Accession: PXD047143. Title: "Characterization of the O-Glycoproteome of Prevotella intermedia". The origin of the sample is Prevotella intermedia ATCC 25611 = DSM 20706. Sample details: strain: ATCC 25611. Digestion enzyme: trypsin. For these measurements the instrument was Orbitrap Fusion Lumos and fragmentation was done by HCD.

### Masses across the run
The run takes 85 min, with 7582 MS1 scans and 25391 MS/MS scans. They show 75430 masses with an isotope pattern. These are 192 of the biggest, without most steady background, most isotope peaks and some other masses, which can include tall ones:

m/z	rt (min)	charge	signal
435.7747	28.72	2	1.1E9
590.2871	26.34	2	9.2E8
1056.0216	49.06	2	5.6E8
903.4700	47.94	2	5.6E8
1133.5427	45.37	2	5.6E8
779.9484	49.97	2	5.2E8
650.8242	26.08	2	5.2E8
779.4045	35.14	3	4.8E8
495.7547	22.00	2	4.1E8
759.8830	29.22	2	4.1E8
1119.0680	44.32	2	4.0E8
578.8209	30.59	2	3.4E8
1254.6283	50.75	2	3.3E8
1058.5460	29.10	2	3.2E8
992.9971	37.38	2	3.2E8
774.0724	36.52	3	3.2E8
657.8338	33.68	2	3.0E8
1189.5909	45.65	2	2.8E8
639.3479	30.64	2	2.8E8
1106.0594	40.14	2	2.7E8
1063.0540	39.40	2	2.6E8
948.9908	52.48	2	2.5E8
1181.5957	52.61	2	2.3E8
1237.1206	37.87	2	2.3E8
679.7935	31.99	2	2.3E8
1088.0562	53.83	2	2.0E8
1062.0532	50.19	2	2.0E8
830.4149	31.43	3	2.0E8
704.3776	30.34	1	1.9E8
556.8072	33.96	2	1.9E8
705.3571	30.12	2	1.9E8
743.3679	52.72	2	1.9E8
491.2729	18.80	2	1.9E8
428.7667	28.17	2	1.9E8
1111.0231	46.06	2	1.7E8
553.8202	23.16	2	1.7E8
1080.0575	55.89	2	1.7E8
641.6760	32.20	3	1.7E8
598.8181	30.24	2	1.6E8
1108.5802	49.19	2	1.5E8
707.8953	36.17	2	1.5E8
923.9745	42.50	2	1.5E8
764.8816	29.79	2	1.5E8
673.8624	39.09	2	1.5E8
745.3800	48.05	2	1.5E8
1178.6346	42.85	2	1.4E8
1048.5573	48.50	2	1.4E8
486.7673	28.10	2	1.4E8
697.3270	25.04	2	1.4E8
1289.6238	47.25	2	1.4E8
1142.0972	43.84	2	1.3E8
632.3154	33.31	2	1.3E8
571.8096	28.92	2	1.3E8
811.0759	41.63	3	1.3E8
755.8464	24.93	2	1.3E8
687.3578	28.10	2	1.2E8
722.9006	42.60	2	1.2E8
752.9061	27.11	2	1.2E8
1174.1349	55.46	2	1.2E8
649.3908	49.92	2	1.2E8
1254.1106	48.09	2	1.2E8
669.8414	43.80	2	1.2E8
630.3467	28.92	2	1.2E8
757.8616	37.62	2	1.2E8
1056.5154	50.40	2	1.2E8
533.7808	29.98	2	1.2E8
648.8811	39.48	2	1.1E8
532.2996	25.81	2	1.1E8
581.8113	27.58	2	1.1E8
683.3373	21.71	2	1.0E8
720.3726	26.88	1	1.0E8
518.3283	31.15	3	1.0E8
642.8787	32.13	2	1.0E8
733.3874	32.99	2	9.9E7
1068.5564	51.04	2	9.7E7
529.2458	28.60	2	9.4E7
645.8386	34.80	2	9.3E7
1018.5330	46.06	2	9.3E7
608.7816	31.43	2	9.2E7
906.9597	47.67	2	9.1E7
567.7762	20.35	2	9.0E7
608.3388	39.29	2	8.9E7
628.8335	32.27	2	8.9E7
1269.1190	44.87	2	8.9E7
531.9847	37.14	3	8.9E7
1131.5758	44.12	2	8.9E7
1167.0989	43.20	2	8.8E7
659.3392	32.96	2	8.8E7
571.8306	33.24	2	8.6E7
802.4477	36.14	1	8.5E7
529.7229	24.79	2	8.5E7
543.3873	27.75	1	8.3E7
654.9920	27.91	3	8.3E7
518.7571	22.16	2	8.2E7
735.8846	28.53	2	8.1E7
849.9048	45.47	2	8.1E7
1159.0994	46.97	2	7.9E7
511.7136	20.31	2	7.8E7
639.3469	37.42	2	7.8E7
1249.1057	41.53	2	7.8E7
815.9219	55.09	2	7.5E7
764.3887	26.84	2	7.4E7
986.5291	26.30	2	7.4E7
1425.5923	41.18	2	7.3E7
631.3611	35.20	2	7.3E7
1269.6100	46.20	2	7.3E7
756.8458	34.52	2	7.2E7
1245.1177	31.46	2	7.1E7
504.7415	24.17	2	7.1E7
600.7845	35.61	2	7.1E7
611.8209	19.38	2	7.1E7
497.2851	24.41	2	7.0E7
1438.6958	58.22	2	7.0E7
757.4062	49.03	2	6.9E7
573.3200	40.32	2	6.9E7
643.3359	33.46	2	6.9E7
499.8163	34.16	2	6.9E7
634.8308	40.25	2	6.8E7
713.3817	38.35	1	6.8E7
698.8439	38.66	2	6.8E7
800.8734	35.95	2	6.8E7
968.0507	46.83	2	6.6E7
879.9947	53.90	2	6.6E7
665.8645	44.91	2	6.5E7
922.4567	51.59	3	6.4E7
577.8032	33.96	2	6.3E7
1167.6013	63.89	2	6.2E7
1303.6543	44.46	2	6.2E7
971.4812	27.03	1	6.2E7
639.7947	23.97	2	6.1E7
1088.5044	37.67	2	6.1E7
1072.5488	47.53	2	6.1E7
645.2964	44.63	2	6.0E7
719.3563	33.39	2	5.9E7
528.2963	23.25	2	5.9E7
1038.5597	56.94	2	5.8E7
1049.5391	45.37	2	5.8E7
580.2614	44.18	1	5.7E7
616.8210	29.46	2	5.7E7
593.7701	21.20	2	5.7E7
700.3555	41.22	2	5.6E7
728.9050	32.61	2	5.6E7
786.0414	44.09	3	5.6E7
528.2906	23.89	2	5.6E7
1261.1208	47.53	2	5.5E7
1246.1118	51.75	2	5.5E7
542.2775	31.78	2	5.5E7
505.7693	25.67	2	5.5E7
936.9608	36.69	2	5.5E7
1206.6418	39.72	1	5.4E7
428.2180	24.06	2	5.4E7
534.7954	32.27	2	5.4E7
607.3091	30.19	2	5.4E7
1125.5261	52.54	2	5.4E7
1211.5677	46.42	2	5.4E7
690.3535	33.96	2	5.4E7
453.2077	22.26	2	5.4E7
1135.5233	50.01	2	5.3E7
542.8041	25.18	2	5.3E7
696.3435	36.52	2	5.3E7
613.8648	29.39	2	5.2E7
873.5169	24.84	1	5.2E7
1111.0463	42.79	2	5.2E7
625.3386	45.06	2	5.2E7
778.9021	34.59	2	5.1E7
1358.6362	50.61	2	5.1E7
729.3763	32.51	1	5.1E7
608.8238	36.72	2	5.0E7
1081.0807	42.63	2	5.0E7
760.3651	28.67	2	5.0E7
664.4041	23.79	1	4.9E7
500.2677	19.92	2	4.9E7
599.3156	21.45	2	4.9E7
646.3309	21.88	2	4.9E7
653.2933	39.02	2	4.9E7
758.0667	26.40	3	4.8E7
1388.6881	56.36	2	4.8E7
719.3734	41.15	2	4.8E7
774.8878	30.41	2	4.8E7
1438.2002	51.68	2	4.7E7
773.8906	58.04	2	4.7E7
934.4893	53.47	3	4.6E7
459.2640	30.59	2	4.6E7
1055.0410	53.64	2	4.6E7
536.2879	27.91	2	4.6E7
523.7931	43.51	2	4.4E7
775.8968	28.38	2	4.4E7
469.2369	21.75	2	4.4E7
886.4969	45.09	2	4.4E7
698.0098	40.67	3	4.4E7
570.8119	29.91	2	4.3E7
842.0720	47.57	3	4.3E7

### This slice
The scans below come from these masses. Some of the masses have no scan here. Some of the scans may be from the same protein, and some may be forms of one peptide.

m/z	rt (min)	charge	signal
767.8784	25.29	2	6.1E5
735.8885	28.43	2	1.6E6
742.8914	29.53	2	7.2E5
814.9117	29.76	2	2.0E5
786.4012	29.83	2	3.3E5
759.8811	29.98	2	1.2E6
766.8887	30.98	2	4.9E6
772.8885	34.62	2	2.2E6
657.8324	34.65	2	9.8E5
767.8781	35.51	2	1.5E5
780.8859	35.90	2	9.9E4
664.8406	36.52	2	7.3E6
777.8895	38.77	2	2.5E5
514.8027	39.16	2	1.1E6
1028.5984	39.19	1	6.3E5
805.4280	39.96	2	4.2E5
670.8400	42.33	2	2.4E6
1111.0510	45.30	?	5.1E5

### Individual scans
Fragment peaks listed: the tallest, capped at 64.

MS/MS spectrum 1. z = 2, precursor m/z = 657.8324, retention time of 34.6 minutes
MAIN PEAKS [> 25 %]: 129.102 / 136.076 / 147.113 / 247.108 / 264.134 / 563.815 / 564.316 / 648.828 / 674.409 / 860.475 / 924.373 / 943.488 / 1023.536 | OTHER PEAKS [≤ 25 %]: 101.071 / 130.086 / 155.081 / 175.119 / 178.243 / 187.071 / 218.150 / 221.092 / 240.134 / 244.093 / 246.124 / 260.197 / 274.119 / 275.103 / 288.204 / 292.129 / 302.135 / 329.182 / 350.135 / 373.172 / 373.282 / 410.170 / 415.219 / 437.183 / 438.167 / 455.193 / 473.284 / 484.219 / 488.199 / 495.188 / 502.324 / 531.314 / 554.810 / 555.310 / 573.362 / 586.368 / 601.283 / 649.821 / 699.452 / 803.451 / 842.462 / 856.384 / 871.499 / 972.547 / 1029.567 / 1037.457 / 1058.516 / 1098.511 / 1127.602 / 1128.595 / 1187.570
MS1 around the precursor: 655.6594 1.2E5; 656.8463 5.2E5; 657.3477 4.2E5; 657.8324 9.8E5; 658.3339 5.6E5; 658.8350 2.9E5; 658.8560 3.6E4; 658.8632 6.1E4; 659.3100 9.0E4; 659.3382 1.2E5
Candidates, best first:
- QYYGETAEILK (confidence 99%)
From: Triosephosphate isomerase (tpiA, A0A2M8TS90)
Annotation:
101.071  a1
129.102  y1-H2O
130.086  y1-NH3
136.076  immonium Y
147.113  y1
221.092  internal YG
260.197  y2
264.134  a2
274.119  b2-H2O
275.103  b2-NH3
292.129  b2
302.135  internal ETA
350.135  internal YGE
373.282  y3
415.219  internal TAEI
437.183  b3-H2O
438.167  b3-NH3
455.193  b3
495.188  b4-NH3
502.324  y4
573.362  y5
648.828  prec-H2O(2+)
674.409  y6
803.451  y7
842.462  y8-H2O
860.475  y8
924.373  b8-H2O
1023.536  y9
1037.457  b9-H2O
Apparently also in the isolation window: GEPGTGDIIQAVR, charge 2, m/z 656.85; its peaks: y1 175.119, b2 187.071, y4 473.284, y5 586.368, y6 699.452, y8 871.499, y9 972.547, y10 1029.567

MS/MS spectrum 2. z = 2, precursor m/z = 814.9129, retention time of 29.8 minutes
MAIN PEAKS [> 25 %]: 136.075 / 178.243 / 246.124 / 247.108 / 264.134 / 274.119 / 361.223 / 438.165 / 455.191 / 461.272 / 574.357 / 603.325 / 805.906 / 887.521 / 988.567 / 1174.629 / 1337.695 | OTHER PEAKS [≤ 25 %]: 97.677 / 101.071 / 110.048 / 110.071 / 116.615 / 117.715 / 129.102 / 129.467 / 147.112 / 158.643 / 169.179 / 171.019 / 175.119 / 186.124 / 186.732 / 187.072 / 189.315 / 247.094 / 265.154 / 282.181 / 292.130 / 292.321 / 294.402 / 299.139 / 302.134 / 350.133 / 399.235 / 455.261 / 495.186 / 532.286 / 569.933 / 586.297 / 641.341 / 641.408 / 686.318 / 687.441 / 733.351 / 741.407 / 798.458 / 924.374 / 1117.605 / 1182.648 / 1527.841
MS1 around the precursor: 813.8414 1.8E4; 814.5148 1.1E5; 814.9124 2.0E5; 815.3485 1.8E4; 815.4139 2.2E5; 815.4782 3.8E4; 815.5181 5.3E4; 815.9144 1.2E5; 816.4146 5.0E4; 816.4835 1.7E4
Against scan 1, this peptide measures about 314.16 Da heavier. Recurring here: scan 1's b2, b3 and y1. Shifted by that mass: that scan's y2 to 574.357 (y4 here), y3 to 687.441 (y5 here), y5 to 887.521 (y7 here), y6 to 988.567 (y8 here), y7 to 1117.605 (y9 here).
Candidates, best first:
- QYYGETAEILK[Carbamidomethyl]EK (confidence 70%)
- other (confidence 30%)
From: Triosephosphate isomerase (tpiA, A0A2M8TS90), if the peptide is right
Annotation:
101.071  a1
129.102  y1-H2O
136.075  immonium Y
147.112  y1
187.072  internal GE
264.134  a2
274.119  b2-H2O
292.130  b2
302.134  internal ETA
350.133  internal YGE
438.165  b3-NH3
455.191  b3
461.272  y3
495.186  b4-NH3
574.357  y4
687.441  y5
733.351  b12-NH3(2+)
805.906  prec-H2O(2+)
887.521  y7
924.374  b8-H2O
988.567  y8
1117.605  y9
1174.629  y10
1337.695  y11

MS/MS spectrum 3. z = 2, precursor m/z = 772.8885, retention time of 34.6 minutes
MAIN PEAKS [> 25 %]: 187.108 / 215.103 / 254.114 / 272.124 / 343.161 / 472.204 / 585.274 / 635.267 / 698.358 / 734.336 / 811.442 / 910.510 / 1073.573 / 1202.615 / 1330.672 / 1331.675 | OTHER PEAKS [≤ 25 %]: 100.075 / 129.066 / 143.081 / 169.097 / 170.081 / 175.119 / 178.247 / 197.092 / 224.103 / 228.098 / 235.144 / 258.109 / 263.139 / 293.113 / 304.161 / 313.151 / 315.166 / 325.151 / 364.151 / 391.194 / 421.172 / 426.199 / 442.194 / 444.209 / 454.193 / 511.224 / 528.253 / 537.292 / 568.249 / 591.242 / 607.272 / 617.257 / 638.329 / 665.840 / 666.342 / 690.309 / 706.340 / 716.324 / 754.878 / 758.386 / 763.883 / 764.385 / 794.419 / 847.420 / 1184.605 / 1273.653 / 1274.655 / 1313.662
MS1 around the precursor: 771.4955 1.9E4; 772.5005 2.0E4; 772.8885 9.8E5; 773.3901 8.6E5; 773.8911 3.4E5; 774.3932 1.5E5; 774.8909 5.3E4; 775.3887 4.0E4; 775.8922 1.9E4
Candidates, best first:
- [Delta:H(2)C(2)]-STGAEYVILGHSER (confidence 85%)
- other (confidence 15%)
From: Triosephosphate isomerase (tpiA, A0A2M8TS90)
Annotation:
129.066  internal GA
175.119  y1
187.108  a2
197.092  b2-H2O
215.103  b2
235.144  internal YV-CO
254.114  b3-H2O
258.109  internal GAE
263.139  internal YV
272.124  b3
293.113  internal EY
304.161  y2
315.166  a4
325.151  b4-H2O
343.161  b4
364.151  internal AEY
391.194  y3
421.172  internal GAEY
444.209  a5
454.193  b5-H2O
472.204  b5
511.224  y4-NH3
528.253  y4
537.292  y9(2+)
568.249  y5-NH3
585.274  y5
607.272  a6
617.257  b6-H2O
635.267  b6
665.840  y12(2+)
666.342  y12(2+) 13C
698.358  y6
706.340  a7
716.324  b7-H2O
734.336  b7
763.883  prec-H2O(2+)
764.385  prec-H2O(2+) 13C
794.419  y7-NH3
811.442  y7
847.420  b8
910.510  y8
1073.573  y9
1184.605  y10-H2O
1202.615  y10
1273.653  y11
1274.655  y11 13C
1330.672  y12
1331.675  y12 13C

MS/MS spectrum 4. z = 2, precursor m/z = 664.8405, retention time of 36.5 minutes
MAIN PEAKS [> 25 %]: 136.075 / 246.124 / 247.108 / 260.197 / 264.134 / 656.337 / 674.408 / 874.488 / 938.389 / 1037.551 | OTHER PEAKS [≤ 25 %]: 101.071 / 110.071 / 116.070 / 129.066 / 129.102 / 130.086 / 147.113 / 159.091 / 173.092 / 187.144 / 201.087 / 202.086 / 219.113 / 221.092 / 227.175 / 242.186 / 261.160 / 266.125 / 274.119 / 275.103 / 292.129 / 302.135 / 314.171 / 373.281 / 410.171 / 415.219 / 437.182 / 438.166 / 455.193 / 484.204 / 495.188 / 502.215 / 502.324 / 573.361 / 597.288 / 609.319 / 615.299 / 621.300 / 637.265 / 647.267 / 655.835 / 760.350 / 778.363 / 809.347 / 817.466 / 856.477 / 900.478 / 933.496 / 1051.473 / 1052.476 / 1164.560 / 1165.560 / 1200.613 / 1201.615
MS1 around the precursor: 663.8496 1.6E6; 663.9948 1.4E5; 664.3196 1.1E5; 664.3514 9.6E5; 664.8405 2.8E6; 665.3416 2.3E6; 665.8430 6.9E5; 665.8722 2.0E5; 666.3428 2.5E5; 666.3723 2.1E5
Compared with scan 1, the neutral mass is about 14.02 Da heavier. The peaks in common include that scan's b2, b3, y1, y2, y3, y4, y5 and y6. Moved by the same mass: that scan's y7 to 817.466, y8 to 874.488, y9 to 1037.551.
Candidates, best first:
- QYYGE[Methyl]TAEILK (confidence 90%)
From: Triosephosphate isomerase (tpiA, A0A2M8TS90)
Annotation:
101.071  a1
129.102  y1-H2O
130.086  y1-NH3
136.075  immonium Y
147.113  y1
173.092  internal TA
201.087  internal GE[Methyl]
221.092  internal YG
227.175  internal IL
242.186  y2-H2O
260.197  y2
264.134  a2
274.119  b2-H2O
275.103  b2-NH3
292.129  b2
302.135  internal GE[Methyl]T
314.171  internal AEI
373.281  y3
415.219  internal TAEI
437.182  b3-H2O
438.166  b3-NH3
455.193  b3
495.188  b4-NH3
502.324  y4
573.361  y5
637.265  b5-H2O
655.835  prec-H2O(2+)
674.408  y6
809.347  b7-H2O
817.466  y7
856.477  y8-H2O
874.488  y8
938.389  b8-H2O
1037.551  y9
1051.473  b9-H2O
1052.476  b9-H2O 13C
1164.560  b10-H2O
1165.560  b10-H2O 13C
1200.613  y10
1201.615  y10 13C

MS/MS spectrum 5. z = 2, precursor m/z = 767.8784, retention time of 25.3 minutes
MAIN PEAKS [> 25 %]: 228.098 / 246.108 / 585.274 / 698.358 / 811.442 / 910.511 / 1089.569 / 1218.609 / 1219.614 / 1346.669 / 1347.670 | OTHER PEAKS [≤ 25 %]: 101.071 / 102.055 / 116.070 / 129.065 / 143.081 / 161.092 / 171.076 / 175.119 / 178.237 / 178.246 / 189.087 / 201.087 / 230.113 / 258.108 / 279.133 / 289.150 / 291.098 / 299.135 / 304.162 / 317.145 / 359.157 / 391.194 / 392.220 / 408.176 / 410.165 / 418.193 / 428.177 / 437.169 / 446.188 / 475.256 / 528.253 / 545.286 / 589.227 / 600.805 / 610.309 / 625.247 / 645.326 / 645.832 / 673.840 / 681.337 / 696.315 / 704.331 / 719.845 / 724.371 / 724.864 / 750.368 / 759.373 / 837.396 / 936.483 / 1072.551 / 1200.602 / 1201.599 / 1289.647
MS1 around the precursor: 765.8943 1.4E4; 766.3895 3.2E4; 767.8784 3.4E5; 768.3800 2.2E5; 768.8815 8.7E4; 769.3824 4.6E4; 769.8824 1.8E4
Candidates, best first: unknown

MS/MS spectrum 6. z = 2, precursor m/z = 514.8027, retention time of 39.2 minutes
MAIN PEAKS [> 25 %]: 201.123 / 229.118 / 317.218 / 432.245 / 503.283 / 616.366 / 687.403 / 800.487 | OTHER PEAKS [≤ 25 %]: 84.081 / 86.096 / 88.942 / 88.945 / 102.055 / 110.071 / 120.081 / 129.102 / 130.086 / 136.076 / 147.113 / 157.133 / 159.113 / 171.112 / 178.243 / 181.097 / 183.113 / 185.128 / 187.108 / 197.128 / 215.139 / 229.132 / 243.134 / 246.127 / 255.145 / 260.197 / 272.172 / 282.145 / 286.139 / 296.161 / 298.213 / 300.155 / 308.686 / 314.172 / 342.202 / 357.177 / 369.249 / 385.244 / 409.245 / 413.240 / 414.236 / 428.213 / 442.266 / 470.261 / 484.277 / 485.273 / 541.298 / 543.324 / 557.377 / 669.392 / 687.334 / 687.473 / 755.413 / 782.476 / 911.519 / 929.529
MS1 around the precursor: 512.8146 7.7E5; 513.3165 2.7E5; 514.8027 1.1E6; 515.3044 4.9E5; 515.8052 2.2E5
Candidates, best first:
- VELALAN[Deamidated]GLK (confidence 99%)
From: Triosephosphate isomerase (tpiA, A0A2M8TS90)
Annotation:
84.081  immonium K-NH3
86.096  immonium L/I
102.055  immonium E
129.102  y1-H2O
130.086  y1-NH3
147.113  y1
157.133  internal LA-CO
171.112  internal GL
185.128  internal LA
201.123  a2
215.139  internal EL-CO
229.118  b2
243.134  internal EL
260.197  y2
286.139  internal N[Deamidated]GL
296.161  internal ELA-H2O
298.213  internal LAL
300.155  internal LAN[Deamidated]
308.686  y6(2+)
314.172  internal ELA
317.218  y3
342.202  b3
357.177  internal LAN[Deamidated]G
369.249  internal LALA
385.244  a4
413.240  b4
414.236  y4-H2O
432.245  y4
503.283  y5
616.366  y6
687.403  y7
800.487  y8
911.519  y9-H2O
929.529  y9

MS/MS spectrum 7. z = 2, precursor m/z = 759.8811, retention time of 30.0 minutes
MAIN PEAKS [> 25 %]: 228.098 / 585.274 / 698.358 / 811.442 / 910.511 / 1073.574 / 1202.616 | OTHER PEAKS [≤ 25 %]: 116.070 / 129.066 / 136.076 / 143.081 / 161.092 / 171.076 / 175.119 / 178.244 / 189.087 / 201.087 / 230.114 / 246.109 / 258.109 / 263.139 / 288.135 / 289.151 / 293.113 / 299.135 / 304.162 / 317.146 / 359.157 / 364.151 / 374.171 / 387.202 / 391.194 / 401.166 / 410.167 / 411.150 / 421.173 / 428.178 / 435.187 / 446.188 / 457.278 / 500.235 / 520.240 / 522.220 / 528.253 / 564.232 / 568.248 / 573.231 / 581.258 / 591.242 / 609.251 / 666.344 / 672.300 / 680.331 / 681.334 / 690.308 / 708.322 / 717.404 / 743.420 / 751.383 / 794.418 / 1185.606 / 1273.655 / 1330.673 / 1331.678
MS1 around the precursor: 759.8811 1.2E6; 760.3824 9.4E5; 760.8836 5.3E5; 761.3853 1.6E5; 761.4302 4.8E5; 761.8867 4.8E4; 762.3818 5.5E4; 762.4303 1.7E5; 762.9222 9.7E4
Compared with scan 3, this peptide measures about 26.01 Da lighter. Shared peaks include that scan's y5, y6, y7, y8, y9, y10, y11 and y12. Shifted by that mass: scan 3's b2 to 189.087, b3 to 246.109, b4 to 317.146, b5 to 446.188, b6 to 609.251.
Candidates, best first:
- STGAEYVILGHSER (confidence 99%)
From: Triosephosphate isomerase (tpiA, A0A2M8TS90)
Annotation:
129.066  internal GA
136.076  immonium Y
161.092  a2
171.076  b2-H2O
175.119  y1
189.087  b2
201.087  internal AE
228.098  b3-H2O
230.114  internal TGA
246.109  b3
258.109  internal GAE
263.139  internal YV
289.151  a4
293.113  internal EY
299.135  b4-H2O
304.162  y2
317.146  b4
359.157  internal TGAE
364.151  internal AEY
374.171  y3-NH3
391.194  y3
421.173  internal GAEY
428.178  b5-H2O
446.188  b5
528.253  y4
568.248  y5-NH3
581.258  a6
585.274  y5
591.242  b6-H2O
609.251  b6
681.334  y6-NH3
690.308  b7-H2O
698.358  y6
708.322  b7
794.418  y7-NH3
811.442  y7
910.511  y8
1073.574  y9
1202.616  y10
1273.655  y11
1330.673  y12
1331.678  y12 13C

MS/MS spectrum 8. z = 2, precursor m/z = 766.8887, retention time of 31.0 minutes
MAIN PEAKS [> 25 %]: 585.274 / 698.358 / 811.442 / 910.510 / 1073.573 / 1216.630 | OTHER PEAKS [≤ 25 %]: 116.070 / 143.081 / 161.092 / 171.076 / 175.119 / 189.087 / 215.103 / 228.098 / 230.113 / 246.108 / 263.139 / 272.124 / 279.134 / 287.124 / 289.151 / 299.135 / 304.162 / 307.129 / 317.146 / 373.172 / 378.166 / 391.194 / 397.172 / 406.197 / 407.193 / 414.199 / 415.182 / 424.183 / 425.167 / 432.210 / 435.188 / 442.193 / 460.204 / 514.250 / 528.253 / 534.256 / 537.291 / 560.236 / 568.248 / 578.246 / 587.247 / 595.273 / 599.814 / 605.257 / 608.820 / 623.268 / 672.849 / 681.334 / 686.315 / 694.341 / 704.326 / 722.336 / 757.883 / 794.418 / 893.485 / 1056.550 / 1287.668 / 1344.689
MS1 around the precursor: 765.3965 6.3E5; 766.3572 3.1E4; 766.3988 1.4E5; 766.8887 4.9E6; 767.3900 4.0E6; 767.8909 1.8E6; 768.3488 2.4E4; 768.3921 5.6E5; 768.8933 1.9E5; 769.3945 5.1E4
Against scan 7, this peptide measures about 14.02 Da heavier. The peaks in common include that scan's y2, y3, y4, y5, y6, y7, y8 and y9. Shifted by that mass: scan 7's b5 to 460.204, b6 to 623.268, b7 to 722.336, y10 to 1216.630, y11 to 1287.668.
Candidates, best first:
- STGAE[Methyl]YVILGHSER (confidence 90%)
From: Triosephosphate isomerase (tpiA, A0A2M8TS90)
Annotation:
161.092  a2
171.076  b2-H2O
175.119  y1
189.087  b2
215.103  internal AE[Methyl]
228.098  b3-H2O
230.113  internal TGA
246.108  b3
263.139  internal YV
272.124  internal GAE[Methyl]
279.134  internal E[Methyl]Y-CO
289.151  a4
299.135  b4-H2O
304.162  y2
307.129  internal E[Methyl]Y
317.146  b4
373.172  internal TGAE[Methyl]
378.166  internal AE[Methyl]Y
391.194  y3
406.197  internal E[Methyl]YV
432.210  a5
435.188  internal GAE[Methyl]Y
442.193  b5-H2O
460.204  b5
528.253  y4
537.291  y9(2+)
568.248  y5-NH3
585.274  y5
595.273  a6
599.814  y10-H2O(2+)
605.257  b6-H2O
608.820  y10(2+)
623.268  b6
672.849  y12(2+)
681.334  y6-NH3
694.341  a7
698.358  y6
704.326  b7-H2O
722.336  b7
757.883  prec-H2O(2+)
794.418  y7-NH3
811.442  y7
893.485  y8-NH3
910.510  y8
1056.550  y9-NH3
1073.573  y9
1216.630  y10
1287.668  y11
1344.689  y12

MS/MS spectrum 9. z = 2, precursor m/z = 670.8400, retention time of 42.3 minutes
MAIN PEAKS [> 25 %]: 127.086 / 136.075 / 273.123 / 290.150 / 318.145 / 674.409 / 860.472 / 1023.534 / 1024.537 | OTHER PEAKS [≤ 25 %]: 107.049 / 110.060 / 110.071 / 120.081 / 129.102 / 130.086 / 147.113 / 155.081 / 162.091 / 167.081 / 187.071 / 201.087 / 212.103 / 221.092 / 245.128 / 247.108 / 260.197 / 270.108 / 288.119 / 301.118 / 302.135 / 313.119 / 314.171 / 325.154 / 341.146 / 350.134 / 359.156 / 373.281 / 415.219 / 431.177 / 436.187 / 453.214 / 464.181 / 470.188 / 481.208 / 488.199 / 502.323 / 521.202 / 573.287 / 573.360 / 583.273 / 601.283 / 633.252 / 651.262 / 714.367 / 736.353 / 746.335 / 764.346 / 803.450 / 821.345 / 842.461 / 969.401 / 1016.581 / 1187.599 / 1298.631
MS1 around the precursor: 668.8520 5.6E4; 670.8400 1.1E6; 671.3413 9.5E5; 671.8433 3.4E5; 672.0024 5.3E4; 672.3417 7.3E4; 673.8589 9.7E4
Relative to scan 1, the neutral mass is about 26.02 Da heavier. The peaks in common include scan 1's y2, y3, y4, y5, y6, y7, y8 and y9. Shifted by that mass: that scan's b2 to 318.145, b3 to 481.208.
Candidates, best first:
- [Delta:H(2)C(2)]-QYYGETAEILK (confidence 85%)
- other (confidence 15%)
From: Triosephosphate isomerase (tpiA, A0A2M8TS90)
Annotation:
127.086  a1
129.102  y1-H2O
130.086  y1-NH3
136.075  immonium Y
147.113  y1
155.081  b1
187.071  internal GE
201.087  internal AE
221.092  internal YG
260.197  y2
270.108  internal GET-H2O
288.119  internal GET
290.150  a2
301.118  b2-NH3
302.135  internal ETA
314.171  internal AEI
318.145  b2
350.134  internal YGE
359.156  internal GETA
373.281  y3
415.219  internal TAEI
431.177  internal ETAE
453.214  a3
464.181  b3-NH3
481.208  b3
502.323  y4
521.202  b4-NH3
573.360  y5
674.409  y6
803.450  y7
821.345  b7-H2O
842.461  y8-H2O
860.472  y8
1023.534  y9
1024.537  y9 13C

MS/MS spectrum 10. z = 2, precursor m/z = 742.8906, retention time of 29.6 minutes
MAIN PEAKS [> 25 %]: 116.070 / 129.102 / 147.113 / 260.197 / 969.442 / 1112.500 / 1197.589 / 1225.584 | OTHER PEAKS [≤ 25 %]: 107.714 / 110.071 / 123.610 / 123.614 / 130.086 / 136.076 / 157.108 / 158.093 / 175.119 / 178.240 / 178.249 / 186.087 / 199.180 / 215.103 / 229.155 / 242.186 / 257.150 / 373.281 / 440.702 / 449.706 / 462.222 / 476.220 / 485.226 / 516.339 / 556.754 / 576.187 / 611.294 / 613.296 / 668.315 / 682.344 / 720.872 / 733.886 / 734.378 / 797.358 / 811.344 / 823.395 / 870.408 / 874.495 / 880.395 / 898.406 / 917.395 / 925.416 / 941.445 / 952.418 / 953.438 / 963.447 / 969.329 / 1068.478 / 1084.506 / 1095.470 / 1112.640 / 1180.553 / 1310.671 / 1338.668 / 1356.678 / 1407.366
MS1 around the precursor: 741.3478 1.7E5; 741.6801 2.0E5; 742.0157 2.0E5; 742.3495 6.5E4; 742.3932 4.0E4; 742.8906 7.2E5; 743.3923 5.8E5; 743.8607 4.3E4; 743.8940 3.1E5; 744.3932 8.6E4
Compared with scan 4, the neutral mass is about 156.10 Da heavier. The peaks in common include that scan's y1, y2, y3 and y8. Moved by the same mass: scan 4's b3 to 611.294 (b4 here).
Candidates, best first:
- RQYYGETAE[Methyl]ILK (confidence 90%)
From: Triosephosphate isomerase (tpiA, A0A2M8TS90)
Annotation:
129.102  y1-H2O
130.086  y1-NH3
136.076  immonium Y
147.113  y1
215.103  internal AE[Methyl]
229.155  internal E[Methyl]I-CO
242.186  y2-H2O
257.150  internal E[Methyl]I
260.197  y2
373.281  y3
440.702  b7-H2O(2+)
449.706  b7(2+)
476.220  b8-H2O(2+)
485.226  b8(2+)
516.339  y4
556.754  b9(2+)
611.294  b4
613.296  b10(2+)
668.315  b5
733.886  prec-H2O(2+)
734.378  prec-NH3(2+)
797.358  b6
870.408  a7
874.495  y8
880.395  b7-H2O
898.406  b7
941.445  a8
952.418  b8-NH3
969.442  b8
1084.506  a9
1095.470  b9-NH3
1112.500  b9
1197.589  a10
1225.584  b10
1310.671  y11-H2O
1338.668  b11

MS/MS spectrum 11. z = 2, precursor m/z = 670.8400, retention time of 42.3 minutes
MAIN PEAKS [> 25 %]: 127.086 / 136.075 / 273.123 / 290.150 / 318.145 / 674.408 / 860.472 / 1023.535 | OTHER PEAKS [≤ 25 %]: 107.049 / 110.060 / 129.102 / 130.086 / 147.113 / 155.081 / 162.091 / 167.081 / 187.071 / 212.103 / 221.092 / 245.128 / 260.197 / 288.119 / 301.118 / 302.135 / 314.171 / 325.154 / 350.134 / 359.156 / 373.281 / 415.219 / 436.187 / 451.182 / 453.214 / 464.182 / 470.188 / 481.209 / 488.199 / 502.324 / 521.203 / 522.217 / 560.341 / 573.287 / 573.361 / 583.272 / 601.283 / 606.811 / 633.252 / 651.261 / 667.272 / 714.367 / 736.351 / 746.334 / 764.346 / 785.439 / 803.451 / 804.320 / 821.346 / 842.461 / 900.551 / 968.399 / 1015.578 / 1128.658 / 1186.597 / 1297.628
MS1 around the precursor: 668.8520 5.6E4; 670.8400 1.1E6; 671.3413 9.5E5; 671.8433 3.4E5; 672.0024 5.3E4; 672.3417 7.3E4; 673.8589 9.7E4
The same precursor as scan 9 and at about the same time. Recurring here: scan 9's y2, y3, y4, y5, y6, y7, y8 and y9.
Candidates, best first:
- [Delta:H(2)C(2)]-QYYGETAEILK (confidence 85%)
- other (confidence 15%)
From: Triosephosphate isomerase (tpiA, A0A2M8TS90)
Annotation:
127.086  a1
129.102  y1-H2O
130.086  y1-NH3
136.075  immonium Y
147.113  y1
155.081  b1
187.071  internal GE
221.092  internal YG
260.197  y2
288.119  internal GET
290.150  a2
301.118  b2-NH3
302.135  internal ETA
314.171  internal AEI
318.145  b2
350.134  internal YGE
359.156  internal GETA
373.281  y3
415.219  internal TAEI
451.182  internal YGET
453.214  a3
464.182  b3-NH3
481.209  b3
502.324  y4
521.203  b4-NH3
573.361  y5
667.272  b5
674.408  y6
785.439  y7-H2O
803.451  y7
821.346  b7-H2O
842.461  y8-H2O
860.472  y8
968.399  b8
1023.535  y9
1186.597  y10

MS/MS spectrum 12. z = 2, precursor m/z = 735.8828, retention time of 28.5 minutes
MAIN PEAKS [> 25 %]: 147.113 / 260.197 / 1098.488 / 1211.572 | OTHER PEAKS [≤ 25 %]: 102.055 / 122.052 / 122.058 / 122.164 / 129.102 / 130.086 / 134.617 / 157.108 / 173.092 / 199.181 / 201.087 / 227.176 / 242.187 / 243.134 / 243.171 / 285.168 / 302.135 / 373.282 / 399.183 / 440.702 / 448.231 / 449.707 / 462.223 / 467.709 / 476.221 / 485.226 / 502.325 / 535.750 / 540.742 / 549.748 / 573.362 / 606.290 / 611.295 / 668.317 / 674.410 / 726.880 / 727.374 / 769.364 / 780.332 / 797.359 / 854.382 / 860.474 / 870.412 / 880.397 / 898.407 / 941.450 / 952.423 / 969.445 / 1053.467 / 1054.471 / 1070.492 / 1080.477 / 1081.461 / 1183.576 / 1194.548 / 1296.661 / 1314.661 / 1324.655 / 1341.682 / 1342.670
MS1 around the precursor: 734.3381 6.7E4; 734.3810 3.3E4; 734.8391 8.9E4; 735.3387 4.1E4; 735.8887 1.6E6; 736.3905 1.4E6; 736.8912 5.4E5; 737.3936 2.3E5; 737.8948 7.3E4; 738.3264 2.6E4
Compared with scan 10, the neutral mass is about 14.02 Da lighter. The peaks in common include scan 10's b6, b7, b7(2+), b8, b8(2+), y1, y2 and y3. Moved by the same mass, divided by the ion's charge: scan 10's b9 to 1098.488, b9(2+) to 549.748, b10 to 1211.572, b10(2+) to 606.290, b11 to 1324.655.
Candidates, best first:
- RQYYGETAEILK (confidence 99%)
From: Triosephosphate isomerase (tpiA, A0A2M8TS90)
Annotation:
102.055  immonium E
129.102  y1-H2O
130.086  y1-NH3
147.113  y1
173.092  internal TA
199.181  internal IL-CO
201.087  internal AE
227.176  internal IL
242.187  y2-H2O
243.134  internal EI
243.171  y2-NH3
260.197  y2
285.168  b2
302.135  internal ETA
373.282  y3
399.183  b6(2+)
440.702  b7-H2O(2+)
448.231  b3
449.707  b7(2+)
476.221  b8-H2O(2+)
485.226  b8(2+)
502.325  y4
540.742  b9-H2O(2+)
549.748  b9(2+)
573.362  y5
606.290  b10(2+)
611.295  b4
668.317  b5
674.410  y6
726.880  prec-H2O(2+)
727.374  prec-NH3(2+)
769.364  a6
780.332  b6-NH3
797.359  b6
860.474  y8
870.412  a7
880.397  b7-H2O
898.407  b7
941.450  a8
952.423  b8-NH3
969.445  b8
1070.492  a9
1080.477  b9-H2O
1081.461  b9-NH3
1098.488  b9
1183.576  a10
1194.548  b10-NH3
1211.572  b10
1296.661  y11-H2O
1314.661  y11
1324.655  b11

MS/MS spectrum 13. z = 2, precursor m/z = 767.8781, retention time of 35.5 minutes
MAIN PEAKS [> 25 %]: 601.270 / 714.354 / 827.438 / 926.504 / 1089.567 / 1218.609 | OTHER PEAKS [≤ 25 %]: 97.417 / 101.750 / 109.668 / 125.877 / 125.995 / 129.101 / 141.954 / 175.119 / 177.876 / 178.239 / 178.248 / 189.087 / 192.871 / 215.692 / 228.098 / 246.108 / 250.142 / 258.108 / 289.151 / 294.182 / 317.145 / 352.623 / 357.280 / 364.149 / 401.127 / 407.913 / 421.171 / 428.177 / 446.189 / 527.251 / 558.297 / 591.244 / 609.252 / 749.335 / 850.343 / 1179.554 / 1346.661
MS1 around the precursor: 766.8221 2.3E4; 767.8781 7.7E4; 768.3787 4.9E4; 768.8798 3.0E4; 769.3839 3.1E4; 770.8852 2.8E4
Relative to scan 7, this peptide measures about 15.99 Da heavier. The peaks in common include that scan's b2, b3, b4, b5, b6 and y1. Moved by the same mass: that scan's y5 to 601.270, y6 to 714.354, y7 to 827.438, y8 to 926.504, y9 to 1089.567.
Candidates, best first:
- STGAEYVILGH[Oxidation]SER (confidence 70%)
- other (confidence 30%)
From: Triosephosphate isomerase (tpiA, A0A2M8TS90), if the peptide is right
Annotation:
175.119  y1
189.087  b2
228.098  b3-H2O
246.108  b3
258.108  internal GAE
289.151  a4
317.145  b4
364.149  internal AEY
421.171  internal GAEY
428.177  b5-H2O
446.189  b5
591.244  b6-H2O
601.270  y5
609.252  b6
714.354  y6
827.438  y7
926.504  y8
1089.567  y9
1218.609  y10
1346.661  y12

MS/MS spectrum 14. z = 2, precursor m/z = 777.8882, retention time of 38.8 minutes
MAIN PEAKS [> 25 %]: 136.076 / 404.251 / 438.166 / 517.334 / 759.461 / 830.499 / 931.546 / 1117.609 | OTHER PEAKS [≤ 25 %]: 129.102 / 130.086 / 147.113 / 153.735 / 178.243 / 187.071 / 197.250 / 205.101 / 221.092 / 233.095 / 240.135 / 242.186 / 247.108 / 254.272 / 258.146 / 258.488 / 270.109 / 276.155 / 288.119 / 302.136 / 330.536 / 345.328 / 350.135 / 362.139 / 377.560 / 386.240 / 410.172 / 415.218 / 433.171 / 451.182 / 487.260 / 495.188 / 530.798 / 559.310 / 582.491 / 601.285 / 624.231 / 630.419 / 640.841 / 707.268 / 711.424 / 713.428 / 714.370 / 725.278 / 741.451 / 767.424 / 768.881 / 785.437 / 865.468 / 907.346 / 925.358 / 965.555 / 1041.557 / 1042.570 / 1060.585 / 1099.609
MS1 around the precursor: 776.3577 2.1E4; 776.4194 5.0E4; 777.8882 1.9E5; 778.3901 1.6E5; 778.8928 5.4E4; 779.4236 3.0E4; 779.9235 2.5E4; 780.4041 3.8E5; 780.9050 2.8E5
Candidates, best first:
- [Gln->pyro-Glu]-QYYGETAEILKEK (confidence 99%)
From: Triosephosphate isomerase (tpiA, A0A2M8TS90)
Annotation:
129.102  y1-H2O
130.086  y1-NH3
136.076  immonium Y
147.113  y1
187.071  internal GE
221.092  internal YG
242.186  internal LK
247.108  a2
258.146  y2-H2O
270.109  internal GET-H2O
276.155  y2
288.119  internal GET
302.136  internal ETA
350.135  internal YGE
386.240  y3-H2O
404.251  y3
410.172  a3
415.218  internal TAEI
438.166  b3
451.182  internal YGET
495.188  b4
517.334  y4
530.798  y9(2+)
559.310  y10(2+)
624.231  b5
630.419  y5
640.841  y11(2+)
707.268  b6-H2O
725.278  b6
741.451  y6-H2O
759.461  y6
768.881  prec-H2O(2+)
830.499  y7
907.346  b8-H2O
925.358  b8
931.546  y8
1042.570  y9-H2O
1060.585  y9
1099.609  y10-H2O
1117.609  y10

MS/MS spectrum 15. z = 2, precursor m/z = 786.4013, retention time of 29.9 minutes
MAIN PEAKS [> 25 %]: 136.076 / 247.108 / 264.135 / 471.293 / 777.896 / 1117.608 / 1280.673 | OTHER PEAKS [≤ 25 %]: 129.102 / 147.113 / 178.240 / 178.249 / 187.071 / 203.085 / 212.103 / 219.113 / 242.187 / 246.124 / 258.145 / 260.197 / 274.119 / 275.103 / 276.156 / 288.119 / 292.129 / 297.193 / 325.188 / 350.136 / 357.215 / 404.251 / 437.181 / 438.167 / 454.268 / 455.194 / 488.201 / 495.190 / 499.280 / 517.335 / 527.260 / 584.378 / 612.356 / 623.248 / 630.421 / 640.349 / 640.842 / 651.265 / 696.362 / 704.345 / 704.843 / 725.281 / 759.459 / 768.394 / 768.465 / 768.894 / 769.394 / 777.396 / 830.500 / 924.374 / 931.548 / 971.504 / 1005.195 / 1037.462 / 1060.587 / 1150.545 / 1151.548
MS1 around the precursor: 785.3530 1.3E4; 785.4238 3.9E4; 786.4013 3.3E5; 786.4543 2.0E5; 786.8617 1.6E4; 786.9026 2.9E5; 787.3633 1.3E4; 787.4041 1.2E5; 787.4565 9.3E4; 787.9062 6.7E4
Against scan 14, the neutral mass is about 17.03 Da heavier. The peaks in common include that scan's y4, y5, y6, y7, y8, y9, y10 and y11(2+). Shifted by that mass: scan 14's b3 to 455.194.
Candidates, best first:
- QYYGETAEILKEK (confidence 99%)
From: Triosephosphate isomerase (tpiA, A0A2M8TS90)
Annotation:
129.102  y1-H2O
136.076  immonium Y
147.113  y1
187.071  internal GE
242.187  internal LK
258.145  y2-H2O
264.135  a2
274.119  b2-H2O
275.103  b2-NH3
276.156  y2
288.119  internal GET
292.129  b2
350.136  internal YGE
404.251  y3
437.181  b3-H2O
438.167  b3-NH3
455.194  b3
495.190  b4-NH3
517.335  y4
623.248  b5-H2O
630.421  y5
640.842  y11(2+)
704.345  b12-H2O(2+)
704.843  b12-NH3(2+)
725.281  b6-NH3
759.459  y6
777.396  prec-H2O(2+)
777.896  prec-NH3(2+)
830.500  y7
924.374  b8-H2O
931.548  y8
1037.462  b9-H2O
1060.587  y9
1117.608  y10
1150.545  b10-H2O
1280.673  y11

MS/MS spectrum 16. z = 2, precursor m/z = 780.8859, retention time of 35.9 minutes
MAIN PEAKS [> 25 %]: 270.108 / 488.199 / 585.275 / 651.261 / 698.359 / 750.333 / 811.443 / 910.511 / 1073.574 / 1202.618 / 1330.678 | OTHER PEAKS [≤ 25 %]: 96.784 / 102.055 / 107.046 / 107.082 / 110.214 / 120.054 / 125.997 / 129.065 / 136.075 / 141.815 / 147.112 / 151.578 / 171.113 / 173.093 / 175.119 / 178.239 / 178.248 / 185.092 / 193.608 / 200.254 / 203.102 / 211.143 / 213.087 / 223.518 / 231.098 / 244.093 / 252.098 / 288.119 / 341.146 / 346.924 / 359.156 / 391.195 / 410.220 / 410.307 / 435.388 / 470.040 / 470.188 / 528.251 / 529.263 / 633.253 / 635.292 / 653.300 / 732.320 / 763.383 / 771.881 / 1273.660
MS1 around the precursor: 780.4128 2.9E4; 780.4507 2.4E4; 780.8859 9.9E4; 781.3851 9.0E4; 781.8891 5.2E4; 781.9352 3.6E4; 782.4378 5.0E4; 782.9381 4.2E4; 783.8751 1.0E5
Against scan 7, the neutral mass is about 42.01 Da heavier. Recurring here: that scan's y5, y6, y7, y8, y9, y10, y11 and y12. Moved by the same mass: scan 7's b2 to 231.098, b3 to 288.119, b4 to 359.156, b5 to 488.199, b6 to 651.261.
Candidates, best first:
- [Acetyl]-STGAEYVILGHSER (confidence 80%)
- other (confidence 20%)
From: Triosephosphate isomerase (tpiA, A0A2M8TS90), if the peptide is right
Annotation:
102.055  a1
129.065  internal GA
136.075  immonium Y
171.113  internal LG
175.119  y1
203.102  a2
213.087  b2-H2O
231.098  b2
270.108  b3-H2O
288.119  b3
341.146  b4-H2O
359.156  b4
391.195  y3
470.188  b5-H2O
488.199  b5
528.251  y4
585.275  y5
633.253  b6-H2O
651.261  b6
698.359  y6
732.320  b7-H2O
750.333  b7
771.881  prec-H2O(2+)
811.443  y7
910.511  y8
1073.574  y9
1202.618  y10
1273.660  y11
1330.678  y12

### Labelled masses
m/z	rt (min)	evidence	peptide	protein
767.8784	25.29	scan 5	unknown	-
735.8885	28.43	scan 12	RQYYGETAEILK	tpiA
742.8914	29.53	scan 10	RQYYGETAE[Methyl]ILK	tpiA
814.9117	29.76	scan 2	QYYGETAEILK[Carbamidomethyl]EK (uncertain)	tpiA, if the peptide is right
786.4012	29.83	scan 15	QYYGETAEILKEK	tpiA
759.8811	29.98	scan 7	STGAEYVILGHSER	tpiA
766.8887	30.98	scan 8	STGAE[Methyl]YVILGHSER	tpiA
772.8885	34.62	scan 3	[Delta:H(2)C(2)]-STGAEYVILGHSER	tpiA
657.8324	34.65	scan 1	QYYGETAEILK	tpiA
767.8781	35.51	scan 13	STGAEYVILGH[Oxidation]SER (uncertain)	tpiA, if the peptide is right
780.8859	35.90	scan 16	[Acetyl]-STGAEYVILGHSER (uncertain)	tpiA, if the peptide is right
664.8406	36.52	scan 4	QYYGE[Methyl]TAEILK	tpiA
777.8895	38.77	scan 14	[Gln->pyro-Glu]-QYYGETAEILKEK	tpiA
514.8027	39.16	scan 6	VELALAN[Deamidated]GLK	tpiA
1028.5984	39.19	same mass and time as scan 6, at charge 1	VELALAN[Deamidated]GLK	tpiA
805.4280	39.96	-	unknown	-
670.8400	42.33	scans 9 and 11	[Delta:H(2)C(2)]-QYYGETAEILK	tpiA
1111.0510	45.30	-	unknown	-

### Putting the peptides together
- Scans 1, 3, 4, 6, 7, 8, 9, 10, 11, 12, 14 and 15: 5 peptides of Triosephosphate isomerase (tpiA, A0A2M8TS90). These scans cover residues 539-576 of its 706 residues. Scans 2, 13 and 16 may belong here too.